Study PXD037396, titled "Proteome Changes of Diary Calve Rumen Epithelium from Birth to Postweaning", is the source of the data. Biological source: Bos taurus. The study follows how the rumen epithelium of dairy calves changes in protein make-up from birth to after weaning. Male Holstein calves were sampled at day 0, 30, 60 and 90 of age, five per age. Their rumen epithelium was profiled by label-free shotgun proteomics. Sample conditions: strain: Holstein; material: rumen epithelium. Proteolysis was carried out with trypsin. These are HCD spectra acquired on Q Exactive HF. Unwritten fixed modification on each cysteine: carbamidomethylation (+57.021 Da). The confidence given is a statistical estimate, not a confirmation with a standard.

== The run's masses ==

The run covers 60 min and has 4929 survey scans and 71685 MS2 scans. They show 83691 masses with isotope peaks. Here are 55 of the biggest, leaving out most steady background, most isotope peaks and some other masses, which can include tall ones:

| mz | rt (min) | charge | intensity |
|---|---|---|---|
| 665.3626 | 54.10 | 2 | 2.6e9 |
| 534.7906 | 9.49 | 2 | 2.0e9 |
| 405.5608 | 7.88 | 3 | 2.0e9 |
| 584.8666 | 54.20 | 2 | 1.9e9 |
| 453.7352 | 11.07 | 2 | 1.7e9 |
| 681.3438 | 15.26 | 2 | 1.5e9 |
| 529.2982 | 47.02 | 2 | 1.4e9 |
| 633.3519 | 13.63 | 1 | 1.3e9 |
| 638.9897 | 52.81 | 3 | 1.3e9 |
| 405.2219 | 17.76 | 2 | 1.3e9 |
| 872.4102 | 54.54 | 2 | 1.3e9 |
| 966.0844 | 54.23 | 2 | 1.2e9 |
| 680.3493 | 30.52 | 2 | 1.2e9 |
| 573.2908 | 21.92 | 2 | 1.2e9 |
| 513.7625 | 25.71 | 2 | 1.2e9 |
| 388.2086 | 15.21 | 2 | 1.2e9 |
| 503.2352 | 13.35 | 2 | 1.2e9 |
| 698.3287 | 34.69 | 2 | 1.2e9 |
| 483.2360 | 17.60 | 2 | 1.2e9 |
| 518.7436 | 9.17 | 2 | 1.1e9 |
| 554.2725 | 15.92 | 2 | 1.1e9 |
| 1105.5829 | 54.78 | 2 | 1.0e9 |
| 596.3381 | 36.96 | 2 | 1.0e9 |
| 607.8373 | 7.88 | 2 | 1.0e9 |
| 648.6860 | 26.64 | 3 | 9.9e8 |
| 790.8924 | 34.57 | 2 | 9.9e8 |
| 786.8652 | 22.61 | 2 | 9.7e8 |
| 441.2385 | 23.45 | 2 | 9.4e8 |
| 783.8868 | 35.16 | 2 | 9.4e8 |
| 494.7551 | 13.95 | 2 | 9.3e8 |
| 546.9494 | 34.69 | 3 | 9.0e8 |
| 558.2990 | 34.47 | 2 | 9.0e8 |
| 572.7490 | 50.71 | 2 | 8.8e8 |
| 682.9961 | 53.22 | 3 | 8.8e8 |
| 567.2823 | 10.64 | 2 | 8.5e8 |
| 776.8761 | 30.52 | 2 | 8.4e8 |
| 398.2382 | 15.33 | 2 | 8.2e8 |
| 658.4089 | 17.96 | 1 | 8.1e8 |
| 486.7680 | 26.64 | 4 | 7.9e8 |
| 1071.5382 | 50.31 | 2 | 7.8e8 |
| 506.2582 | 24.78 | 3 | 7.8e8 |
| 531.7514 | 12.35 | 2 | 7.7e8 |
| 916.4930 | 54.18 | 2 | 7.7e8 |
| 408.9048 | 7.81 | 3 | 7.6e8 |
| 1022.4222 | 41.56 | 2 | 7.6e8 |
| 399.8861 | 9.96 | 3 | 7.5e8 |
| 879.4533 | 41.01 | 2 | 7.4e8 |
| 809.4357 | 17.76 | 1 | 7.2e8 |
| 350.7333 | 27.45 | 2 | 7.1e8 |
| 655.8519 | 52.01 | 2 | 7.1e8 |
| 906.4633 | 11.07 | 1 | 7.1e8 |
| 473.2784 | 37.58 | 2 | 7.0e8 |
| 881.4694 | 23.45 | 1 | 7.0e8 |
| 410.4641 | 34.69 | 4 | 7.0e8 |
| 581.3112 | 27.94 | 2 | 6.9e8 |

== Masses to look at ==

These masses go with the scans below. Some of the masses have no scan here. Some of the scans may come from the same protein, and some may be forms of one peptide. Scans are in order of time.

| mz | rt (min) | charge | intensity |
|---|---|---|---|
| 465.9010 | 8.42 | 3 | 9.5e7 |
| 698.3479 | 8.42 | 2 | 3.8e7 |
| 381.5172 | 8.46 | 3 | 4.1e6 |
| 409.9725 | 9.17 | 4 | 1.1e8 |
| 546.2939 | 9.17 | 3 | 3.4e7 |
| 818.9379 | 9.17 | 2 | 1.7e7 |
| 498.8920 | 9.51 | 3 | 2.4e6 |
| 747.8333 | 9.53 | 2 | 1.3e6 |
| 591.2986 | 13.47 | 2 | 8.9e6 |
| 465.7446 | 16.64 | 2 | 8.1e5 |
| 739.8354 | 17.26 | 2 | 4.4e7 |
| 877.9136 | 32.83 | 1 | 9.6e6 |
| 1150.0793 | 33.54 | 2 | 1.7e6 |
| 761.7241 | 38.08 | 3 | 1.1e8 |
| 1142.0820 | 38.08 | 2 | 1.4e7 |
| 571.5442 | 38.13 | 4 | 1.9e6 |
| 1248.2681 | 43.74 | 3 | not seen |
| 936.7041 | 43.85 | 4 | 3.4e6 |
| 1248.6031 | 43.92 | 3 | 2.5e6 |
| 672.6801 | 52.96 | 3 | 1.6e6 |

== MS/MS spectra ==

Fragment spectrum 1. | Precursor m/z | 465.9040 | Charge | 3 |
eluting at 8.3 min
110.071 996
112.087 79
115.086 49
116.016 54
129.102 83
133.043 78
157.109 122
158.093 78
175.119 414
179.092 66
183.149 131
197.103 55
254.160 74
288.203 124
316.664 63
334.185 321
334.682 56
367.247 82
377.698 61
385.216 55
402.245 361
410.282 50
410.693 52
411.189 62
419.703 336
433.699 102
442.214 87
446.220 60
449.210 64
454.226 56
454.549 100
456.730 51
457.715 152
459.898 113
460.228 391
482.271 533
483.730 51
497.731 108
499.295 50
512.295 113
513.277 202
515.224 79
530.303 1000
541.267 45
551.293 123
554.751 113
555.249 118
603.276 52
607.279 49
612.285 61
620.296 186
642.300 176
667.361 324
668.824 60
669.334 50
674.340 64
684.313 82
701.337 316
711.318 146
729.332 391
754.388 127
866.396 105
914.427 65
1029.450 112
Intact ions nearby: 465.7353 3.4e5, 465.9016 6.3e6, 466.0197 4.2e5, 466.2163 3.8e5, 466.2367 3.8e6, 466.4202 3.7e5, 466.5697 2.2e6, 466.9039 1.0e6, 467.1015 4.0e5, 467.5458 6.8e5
Assignment: RPIDCSHQNLR (very strong)
Fragment matches: y4 at 530.303; imm(H) at 110.071; b4 at 482.271; y1 at 175.119; b6 at 729.332; parent-NH3³⁺ at 460.228; y3 at 402.245; y5 at 667.361; y5²⁺ at 334.185; a6 at 701.337; y4-NH3 at 513.277; y10²⁺ at 620.296; b5 at 642.300; y7²⁺ at 457.715; b6-H2O at 711.318; y6 at 754.388; y2 at 288.203; y1-H2O at 157.109; b9²⁺+i at 555.249; y4-H2O at 512.295; b9²⁺ at 554.751; parent-H2O³⁺ at 459.898; y8 at 1029.450; b8²⁺ at 497.731; b7 at 866.396; b7²⁺ at 433.699; b3 at 367.247; y8²⁺ at 515.224; imm(R-NH3) at 112.087; y1-NH3 at 158.093; imm(C(cam)) at 133.043; b2 at 254.160; y7 at 914.427; y6²⁺ at 377.698; y3-NH3 at 385.216

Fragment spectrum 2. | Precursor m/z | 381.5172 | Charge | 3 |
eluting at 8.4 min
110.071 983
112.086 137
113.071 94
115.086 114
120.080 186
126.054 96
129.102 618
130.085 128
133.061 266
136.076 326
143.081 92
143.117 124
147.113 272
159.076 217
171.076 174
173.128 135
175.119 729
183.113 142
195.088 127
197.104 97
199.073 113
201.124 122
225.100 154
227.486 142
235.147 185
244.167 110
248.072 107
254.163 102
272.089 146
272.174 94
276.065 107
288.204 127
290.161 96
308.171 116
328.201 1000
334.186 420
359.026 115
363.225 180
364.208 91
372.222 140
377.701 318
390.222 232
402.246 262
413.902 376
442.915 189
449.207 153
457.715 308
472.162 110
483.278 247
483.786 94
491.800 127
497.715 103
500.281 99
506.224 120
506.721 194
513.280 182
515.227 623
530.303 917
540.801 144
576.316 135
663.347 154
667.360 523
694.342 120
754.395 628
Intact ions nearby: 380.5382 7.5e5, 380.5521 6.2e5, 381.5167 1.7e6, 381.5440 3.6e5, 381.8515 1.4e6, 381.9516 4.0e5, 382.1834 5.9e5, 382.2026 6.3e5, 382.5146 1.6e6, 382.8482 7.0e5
Relative to scan 1, this peptide measures about 253.16 Da lighter. The peaks in common include that scan's y3, y4, y5, y5²⁺, y6, y6²⁺, y7²⁺ and y8²⁺.
Assignment: IDCSHQNLR (very strong)
Fragment matches: imm(H) at 110.071; y4 at 530.303; y1 at 175.119; y6 at 754.395; y8²⁺ at 515.227; y5 at 667.360; y5²⁺ at 334.186; y6²⁺ at 377.701; y7²⁺ at 457.715; y3 at 402.246; y8-NH3²⁺ at 506.721; y4-NH3 at 513.280; int(SH) at 225.100; y7-NH3²⁺ at 449.207; imm(R-NH3) at 112.086; y2 at 288.204; a2 at 201.124; y8-H2O²⁺ at 506.224; int(DC) at 276.065; int(CS) at 248.072; int(SH-CO) at 197.104

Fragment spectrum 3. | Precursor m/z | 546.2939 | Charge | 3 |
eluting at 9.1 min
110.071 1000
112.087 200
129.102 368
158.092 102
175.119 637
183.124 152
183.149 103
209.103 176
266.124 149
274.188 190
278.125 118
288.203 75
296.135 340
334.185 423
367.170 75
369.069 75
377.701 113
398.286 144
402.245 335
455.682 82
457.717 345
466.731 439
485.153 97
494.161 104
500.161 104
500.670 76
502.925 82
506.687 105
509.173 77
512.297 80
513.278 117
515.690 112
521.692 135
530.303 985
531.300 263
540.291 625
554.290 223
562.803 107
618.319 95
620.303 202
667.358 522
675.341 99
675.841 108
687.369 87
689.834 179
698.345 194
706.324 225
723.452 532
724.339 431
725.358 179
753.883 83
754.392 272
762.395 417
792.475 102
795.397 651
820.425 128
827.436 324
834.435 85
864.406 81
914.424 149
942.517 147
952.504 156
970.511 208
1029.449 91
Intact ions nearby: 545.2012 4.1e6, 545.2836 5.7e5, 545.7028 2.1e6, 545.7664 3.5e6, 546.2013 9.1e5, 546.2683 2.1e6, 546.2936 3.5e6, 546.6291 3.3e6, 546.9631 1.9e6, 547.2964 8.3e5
Against scan 1, the neutral mass is about 241.17 Da heavier. The peaks in common include scan 1's y5, y5²⁺, y6, y6²⁺, y7, y7²⁺, y8 and y10²⁺. Shifted by that mass, divided by the ion's charge: scan 1's b4 to 723.452 (b6 here), b6 to 970.511 (b8 here), b7²⁺ to 554.290 (b9²⁺ here), b8²⁺ to 618.319 (b10²⁺ here), b9²⁺ to 675.341 (b11²⁺ here).
Assignment: IKRPIDCSHQNLR (very strong)
Fragment matches: imm(H) at 110.071; y4 at 530.303; y1 at 175.119; parent-H2O³⁺ at 540.291; b6 at 723.452; y5 at 667.358; y5²⁺ at 334.185; y12²⁺ at 762.395; y7²⁺ at 457.717; y3 at 402.245; y6 at 754.392; b9²⁺ at 554.290; b8 at 970.511; y10²⁺ at 620.303; imm(R-NH3) at 112.087; y11²⁺ at 698.345; y11-NH3²⁺ at 689.834; b8-H2O at 952.504; int(HQ) at 266.124; y7 at 914.424; a8 at 942.517; b3 at 398.286; y4-NH3 at 513.278; y6²⁺ at 377.701; b11²⁺+i at 675.841; y1-NH3 at 158.092; b11²⁺ at 675.341; b10²⁺ at 618.319; y8 at 1029.449; y12-NH3²⁺ at 753.883; y4-H2O at 512.297; y2 at 288.203

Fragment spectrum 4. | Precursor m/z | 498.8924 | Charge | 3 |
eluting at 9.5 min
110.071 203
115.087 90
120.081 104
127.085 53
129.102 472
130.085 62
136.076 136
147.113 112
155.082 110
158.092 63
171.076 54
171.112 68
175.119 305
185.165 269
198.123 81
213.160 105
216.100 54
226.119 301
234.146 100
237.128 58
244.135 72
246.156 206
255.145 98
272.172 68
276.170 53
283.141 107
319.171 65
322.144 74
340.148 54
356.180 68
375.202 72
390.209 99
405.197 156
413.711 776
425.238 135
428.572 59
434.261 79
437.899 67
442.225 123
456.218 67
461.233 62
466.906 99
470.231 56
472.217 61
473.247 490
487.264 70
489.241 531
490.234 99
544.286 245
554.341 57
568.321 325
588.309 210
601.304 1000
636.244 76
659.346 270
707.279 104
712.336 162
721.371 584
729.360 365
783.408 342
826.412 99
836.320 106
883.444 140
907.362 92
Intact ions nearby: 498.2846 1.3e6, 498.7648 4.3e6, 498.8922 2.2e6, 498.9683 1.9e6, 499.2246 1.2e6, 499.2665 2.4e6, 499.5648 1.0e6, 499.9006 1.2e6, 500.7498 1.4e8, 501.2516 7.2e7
Assignment: YSHTM[Oxidation]AEAVNEAR (very strong)
Fragment matches: y4 at 489.241; y1 at 175.119; y6 at 659.346; y5 at 588.309; y2 at 246.156; imm(H) at 110.071; imm(Y) at 136.076; b7 at 836.320; b6 at 707.279; b8 at 907.362; b5 at 636.244; y3 at 375.202; y1-NH3 at 158.092; y4-NH3 at 472.217

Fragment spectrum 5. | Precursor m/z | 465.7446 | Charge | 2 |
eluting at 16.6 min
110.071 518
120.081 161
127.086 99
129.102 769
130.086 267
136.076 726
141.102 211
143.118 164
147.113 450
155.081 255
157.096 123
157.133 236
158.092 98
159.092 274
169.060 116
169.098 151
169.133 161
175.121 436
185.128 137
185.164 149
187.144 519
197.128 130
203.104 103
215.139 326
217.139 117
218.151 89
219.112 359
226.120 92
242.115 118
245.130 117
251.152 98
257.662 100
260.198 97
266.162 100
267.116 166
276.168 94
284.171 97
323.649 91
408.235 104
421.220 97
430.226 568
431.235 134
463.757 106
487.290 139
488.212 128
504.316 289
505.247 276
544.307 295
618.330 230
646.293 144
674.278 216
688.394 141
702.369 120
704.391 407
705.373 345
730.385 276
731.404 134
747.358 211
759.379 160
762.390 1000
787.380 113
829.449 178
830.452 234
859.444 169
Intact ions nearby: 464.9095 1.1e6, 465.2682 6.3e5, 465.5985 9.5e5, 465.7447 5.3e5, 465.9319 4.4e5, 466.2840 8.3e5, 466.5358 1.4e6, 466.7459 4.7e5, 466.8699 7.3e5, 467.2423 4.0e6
Assignment: APGSLCAVR (very strong)
Fragment matches: y7 at 762.390; y8²⁺ at 430.226; y1 at 175.121; y6 at 705.373; y4 at 505.247; y5 at 618.330; a2 at 141.102; y8 at 859.444; b2 at 169.098; int(PGS) at 242.115; y1-NH3 at 158.092; y8-H2O²⁺ at 421.220; b3 at 226.120

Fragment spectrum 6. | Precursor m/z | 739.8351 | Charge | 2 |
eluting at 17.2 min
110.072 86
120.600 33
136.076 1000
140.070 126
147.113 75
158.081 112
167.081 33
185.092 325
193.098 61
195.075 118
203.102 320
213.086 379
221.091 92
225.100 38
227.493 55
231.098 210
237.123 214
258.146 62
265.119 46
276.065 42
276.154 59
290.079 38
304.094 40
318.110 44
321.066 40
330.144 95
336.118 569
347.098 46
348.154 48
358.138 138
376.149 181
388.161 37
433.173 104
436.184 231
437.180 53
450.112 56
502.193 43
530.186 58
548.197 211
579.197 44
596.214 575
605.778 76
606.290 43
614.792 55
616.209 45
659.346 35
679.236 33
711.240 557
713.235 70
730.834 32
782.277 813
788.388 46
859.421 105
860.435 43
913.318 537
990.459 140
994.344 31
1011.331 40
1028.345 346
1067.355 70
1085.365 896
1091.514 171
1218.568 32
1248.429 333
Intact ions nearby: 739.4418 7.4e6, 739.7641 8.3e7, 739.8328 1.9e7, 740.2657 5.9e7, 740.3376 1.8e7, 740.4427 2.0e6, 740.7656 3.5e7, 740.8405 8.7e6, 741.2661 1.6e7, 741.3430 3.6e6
Assignment: YSHTMAEAVNEAR (moderate)
Fragment matches: imm(Y) at 136.076; y10 at 1091.514; y9 at 990.459; y8 at 859.421; imm(H) at 110.072; y11²⁺ at 614.792; b8-H2O²⁺ at 437.180; y7 at 788.388; b3 at 388.161; y6 at 659.346; parent-H2O²⁺ at 730.834

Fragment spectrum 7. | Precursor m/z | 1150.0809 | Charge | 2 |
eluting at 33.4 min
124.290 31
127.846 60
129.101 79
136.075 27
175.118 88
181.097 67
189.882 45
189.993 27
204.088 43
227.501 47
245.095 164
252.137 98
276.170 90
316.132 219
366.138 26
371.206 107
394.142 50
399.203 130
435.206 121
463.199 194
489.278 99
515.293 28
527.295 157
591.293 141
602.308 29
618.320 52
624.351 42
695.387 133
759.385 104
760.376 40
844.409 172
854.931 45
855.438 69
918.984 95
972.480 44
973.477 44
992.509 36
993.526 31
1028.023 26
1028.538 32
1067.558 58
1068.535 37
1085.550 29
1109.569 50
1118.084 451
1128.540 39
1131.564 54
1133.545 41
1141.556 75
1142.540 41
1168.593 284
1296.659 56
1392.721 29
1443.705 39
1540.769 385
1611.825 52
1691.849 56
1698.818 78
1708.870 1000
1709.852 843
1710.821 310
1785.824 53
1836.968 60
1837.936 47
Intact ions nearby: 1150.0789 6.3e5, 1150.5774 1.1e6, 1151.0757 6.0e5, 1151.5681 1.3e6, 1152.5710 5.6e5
Assignment: PM[Oxidation]AFKPAPFQPVQPEESQVR (weak); else P[Oxidation]MAFKPAPFQPVQPEESQVR (very weak)
Fragment matches, assuming the first: y15 at 1708.870; parent-CH4SO²⁺ at 1118.084; y13 at 1540.769; y10 at 1168.593; b3 at 316.132; b4 at 463.199; y7 at 844.409; b2 at 245.095; b5-CH4SO at 527.295; b5 at 591.293; b7-CH4SO at 695.387; b4-CH4SO at 399.203; a4 at 435.206; b7 at 759.385; y4 at 489.278; y16²⁺ at 918.984; int(FK) at 276.170; y1 at 175.118; parent-NH3²⁺ at 1141.556; y15²⁺+i at 855.438; b2-CH4SO at 181.097; y16 at 1836.968; b10-CH4SO at 1067.558; y11 at 1296.659; y15-NH3 at 1691.849; b10 at 1131.564; y5 at 618.320; y14 at 1611.825; y15²⁺ at 854.931; y8+i at 973.477; y8 at 972.480; b6-CH4SO at 624.351; y12 at 1443.705; y17²⁺ at 992.509; y18²⁺ at 1028.023

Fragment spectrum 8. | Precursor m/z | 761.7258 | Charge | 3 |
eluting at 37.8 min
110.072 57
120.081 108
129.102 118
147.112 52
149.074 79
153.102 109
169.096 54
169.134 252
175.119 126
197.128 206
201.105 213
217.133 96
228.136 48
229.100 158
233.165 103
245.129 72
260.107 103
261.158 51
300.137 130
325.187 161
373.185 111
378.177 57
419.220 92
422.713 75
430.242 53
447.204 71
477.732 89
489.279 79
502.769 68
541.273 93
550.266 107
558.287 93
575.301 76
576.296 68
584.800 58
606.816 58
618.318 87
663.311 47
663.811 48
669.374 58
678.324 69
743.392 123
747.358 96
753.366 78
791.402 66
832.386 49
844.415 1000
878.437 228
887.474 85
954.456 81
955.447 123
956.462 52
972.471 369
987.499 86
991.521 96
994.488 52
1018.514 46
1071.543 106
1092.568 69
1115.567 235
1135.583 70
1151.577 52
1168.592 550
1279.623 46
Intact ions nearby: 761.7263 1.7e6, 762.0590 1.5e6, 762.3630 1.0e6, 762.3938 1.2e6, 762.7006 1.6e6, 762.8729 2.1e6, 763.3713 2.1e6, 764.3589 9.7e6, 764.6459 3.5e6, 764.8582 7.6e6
Assignment: PMAFKPAPFQPVQPEESQVR (very strong)
Fragment matches: y7 at 844.415; y10 at 1168.592; y8 at 972.471; int(PV-CO) at 169.134; b10 at 1115.567; a2 at 201.105; int(PV) at 197.128; int(QPV) at 325.187; b2 at 229.100; b3 at 300.137; y1 at 175.119; y8-NH3 at 955.447; b7 at 743.392; int(PFQ) at 373.185; imm(F) at 120.081; y9 at 1071.543; int(PF-CO) at 217.133; y6 at 747.358; int(PAPFQ) at 541.273; b10²⁺ at 558.287; y8-H2O²⁺ at 477.732; y5 at 618.318; b9 at 987.499; y8-H2O at 954.456; y4 at 489.279; b5 at 575.301; y7²⁺ at 422.713; int(PF) at 245.129; b4 at 447.204; y10²⁺ at 584.800; b11²⁺ at 606.816; int(PA) at 169.096; y10-NH3 at 1151.577; y11-NH3 at 1279.623

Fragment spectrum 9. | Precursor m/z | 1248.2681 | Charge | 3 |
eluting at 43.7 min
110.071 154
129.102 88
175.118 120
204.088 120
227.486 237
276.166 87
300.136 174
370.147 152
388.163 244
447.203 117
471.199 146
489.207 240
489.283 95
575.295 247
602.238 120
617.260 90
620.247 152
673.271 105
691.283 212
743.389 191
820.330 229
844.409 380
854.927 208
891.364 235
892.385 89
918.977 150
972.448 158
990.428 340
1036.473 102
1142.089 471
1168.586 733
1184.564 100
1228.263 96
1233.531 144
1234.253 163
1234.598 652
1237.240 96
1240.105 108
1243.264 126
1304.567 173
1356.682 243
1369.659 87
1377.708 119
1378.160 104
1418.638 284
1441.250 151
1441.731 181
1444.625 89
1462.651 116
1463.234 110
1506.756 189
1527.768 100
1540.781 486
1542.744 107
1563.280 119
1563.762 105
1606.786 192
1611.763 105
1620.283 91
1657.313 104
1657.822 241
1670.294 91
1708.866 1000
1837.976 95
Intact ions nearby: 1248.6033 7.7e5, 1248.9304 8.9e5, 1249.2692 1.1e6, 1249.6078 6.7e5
Compared with scan 8, the neutral mass is about 1459.63 Da heavier. The peaks in common include scan 8's y1, y4, y7 and y10.
Assignment: YSHTMAEAVNEARPMAFKPAPFQPVQPEESQVR (very strong)
Fragment matches: y15 at 1708.866; y10 at 1168.586; y13 at 1540.781; y20²⁺ at 1142.089; y7 at 844.409; b9 at 990.428; int(PMAFK) at 575.295; b3 at 388.163; b4 at 489.207; b8 at 891.364; b7 at 820.330; b6 at 691.283; y15²⁺ at 854.927; int(PMA) at 300.136; b12 at 1304.567; imm(H) at 110.071; b5 at 620.247; b3-H2O at 370.147; y16²⁺ at 918.977; b4-H2O at 471.199; b11 at 1233.531; y1 at 175.118; b5-H2O at 602.238; b28²⁺ at 1563.280; int(PMAF) at 447.203; b6-H2O at 673.271; y4 at 489.283; b11²⁺ at 617.260

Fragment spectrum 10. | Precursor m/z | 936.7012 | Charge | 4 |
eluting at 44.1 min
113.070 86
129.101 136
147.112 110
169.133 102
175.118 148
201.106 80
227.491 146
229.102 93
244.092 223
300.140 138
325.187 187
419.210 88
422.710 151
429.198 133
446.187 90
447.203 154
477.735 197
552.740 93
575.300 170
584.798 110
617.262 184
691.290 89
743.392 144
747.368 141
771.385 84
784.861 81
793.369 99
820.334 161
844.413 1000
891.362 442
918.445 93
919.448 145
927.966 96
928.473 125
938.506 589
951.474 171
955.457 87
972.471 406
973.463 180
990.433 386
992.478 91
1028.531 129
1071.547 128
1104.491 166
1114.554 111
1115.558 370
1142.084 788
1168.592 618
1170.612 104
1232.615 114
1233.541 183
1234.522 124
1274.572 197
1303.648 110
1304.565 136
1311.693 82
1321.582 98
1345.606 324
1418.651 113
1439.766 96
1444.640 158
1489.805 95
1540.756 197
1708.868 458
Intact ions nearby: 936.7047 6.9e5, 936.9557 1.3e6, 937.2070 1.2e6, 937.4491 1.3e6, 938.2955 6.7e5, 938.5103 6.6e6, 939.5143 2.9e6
Against scan 9, the neutral mass is about 0.99 Da heavier. Shared peaks include that scan's b11²⁺, b12, y1, y7, y10, y13, y15 and y20²⁺.
Assignment: YSHTMAEAVNEAR[Deamidated]PMAFKPAPFQPVQPEESQVR (very strong)
Fragment matches: y7 at 844.413; y20²⁺ at 1142.084; y10 at 1168.592; y15 at 1708.868; b8 at 891.362; y8 at 972.471; b9 at 990.433; int(NE) at 244.092; y13 at 1540.756; y8-H2O²⁺ at 477.735; int(QPV) at 325.187; b11²⁺ at 617.262; b11 at 1233.541; int(PMAFK) at 575.300; b10 at 1104.491; b7 at 820.334; b13-NH3 at 1444.640; int(PMAF) at 447.203; y7²⁺ at 422.710; y1 at 175.118; y6 at 747.368; int(PMA) at 300.140; b12 at 1304.565; y9 at 1071.547; y10²⁺ at 584.798; b10²⁺ at 552.740; int(PM) at 229.102; b8²⁺ at 446.187; b6 at 691.290; y8-NH3 at 955.457; int(PM-CO) at 201.106

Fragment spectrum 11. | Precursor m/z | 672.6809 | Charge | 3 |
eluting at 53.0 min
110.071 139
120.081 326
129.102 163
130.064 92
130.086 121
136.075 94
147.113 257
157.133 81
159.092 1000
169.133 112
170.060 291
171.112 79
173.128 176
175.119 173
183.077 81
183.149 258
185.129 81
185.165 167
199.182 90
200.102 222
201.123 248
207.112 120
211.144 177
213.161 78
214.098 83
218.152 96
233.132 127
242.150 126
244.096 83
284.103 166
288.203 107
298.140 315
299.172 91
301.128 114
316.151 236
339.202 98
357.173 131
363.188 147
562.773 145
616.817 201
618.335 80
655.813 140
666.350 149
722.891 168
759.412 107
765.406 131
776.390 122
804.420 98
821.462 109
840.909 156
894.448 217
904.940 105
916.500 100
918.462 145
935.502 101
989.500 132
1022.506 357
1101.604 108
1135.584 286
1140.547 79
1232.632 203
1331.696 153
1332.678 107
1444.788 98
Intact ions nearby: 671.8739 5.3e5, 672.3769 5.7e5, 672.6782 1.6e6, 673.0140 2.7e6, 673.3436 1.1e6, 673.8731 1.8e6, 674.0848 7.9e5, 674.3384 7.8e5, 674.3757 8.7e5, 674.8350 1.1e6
Assignment: WNN[Deamidated]RLVMWRPWISEK (moderate); else WNNRLVMWRPWISEK via the M+1 peak (very weak)
Fragment matches, assuming the first: imm(W) at 159.092; y1 at 147.113; y9 at 1232.632; y9²⁺ at 616.817; y11²⁺ at 722.891; b2-NH3 at 284.103; y1-H2O at 129.102; y10 at 1331.696; y10²⁺ at 666.350; y3 at 363.188; y1-NH3 at 130.086; b2 at 301.128; y8 at 1101.604; y6 at 759.412; y11 at 1444.788

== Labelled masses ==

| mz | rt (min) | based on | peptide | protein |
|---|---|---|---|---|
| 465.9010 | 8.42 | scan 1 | RPIDCSHQNLR | A2ML1 |
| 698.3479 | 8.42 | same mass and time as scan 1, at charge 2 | RPIDCSHQNLR | A2ML1 |
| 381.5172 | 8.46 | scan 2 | IDCSHQNLR | A2ML1 |
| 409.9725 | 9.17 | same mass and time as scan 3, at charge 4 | IKRPIDCSHQNLR | A2ML1 |
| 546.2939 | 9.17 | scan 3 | IKRPIDCSHQNLR | A2ML1 |
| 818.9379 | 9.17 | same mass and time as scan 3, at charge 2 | IKRPIDCSHQNLR | A2ML1 |
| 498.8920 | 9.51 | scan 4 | YSHTM[Oxidation]AEAVNEAR | A2ML1 |
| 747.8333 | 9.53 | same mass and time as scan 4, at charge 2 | YSHTM[Oxidation]AEAVNEAR | A2ML1 |
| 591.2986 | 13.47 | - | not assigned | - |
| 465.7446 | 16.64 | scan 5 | APGSLCAVR | A2ML1 |
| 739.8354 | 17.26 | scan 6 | YSHTMAEAVNEAR (uncertain) | A2ML1, if the peptide is right |
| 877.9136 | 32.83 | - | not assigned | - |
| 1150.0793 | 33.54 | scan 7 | PM[Oxidation]AFKPAPFQPVQPEESQVR (site uncertain) | A2ML1 |
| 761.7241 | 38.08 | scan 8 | PMAFKPAPFQPVQPEESQVR | A2ML1 |
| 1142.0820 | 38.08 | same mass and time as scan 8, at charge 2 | PMAFKPAPFQPVQPEESQVR | A2ML1 |
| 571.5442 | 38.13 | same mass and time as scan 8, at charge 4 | PMAFKPAPFQPVQPEESQVR | A2ML1 |
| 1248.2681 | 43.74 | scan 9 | YSHTMAEAVNEARPMAFKPAPFQPVQPEESQVR | A2ML1 |
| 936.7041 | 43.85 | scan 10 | YSHTMAEAVNEAR[Deamidated]PMAFKPAPFQPVQPEESQVR | A2ML1 |
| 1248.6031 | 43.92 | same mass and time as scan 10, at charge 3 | YSHTMAEAVNEAR[Deamidated]PMAFKPAPFQPVQPEESQVR | A2ML1 |
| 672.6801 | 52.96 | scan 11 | WNN[Deamidated]RLVMWRPWISEK (uncertain) | A2ML1 |

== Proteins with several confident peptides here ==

- Scans 1, 2, 3, 4, 5, 7, 8, 9, 10 and 11: 8 peptides of Alpha-2-macroglobulin like 1 (A2ML1, F1MB32). These scans cover residues 585-593, 655-669 and 689-734 of its 1458 residues. Scan 6 may belong here too.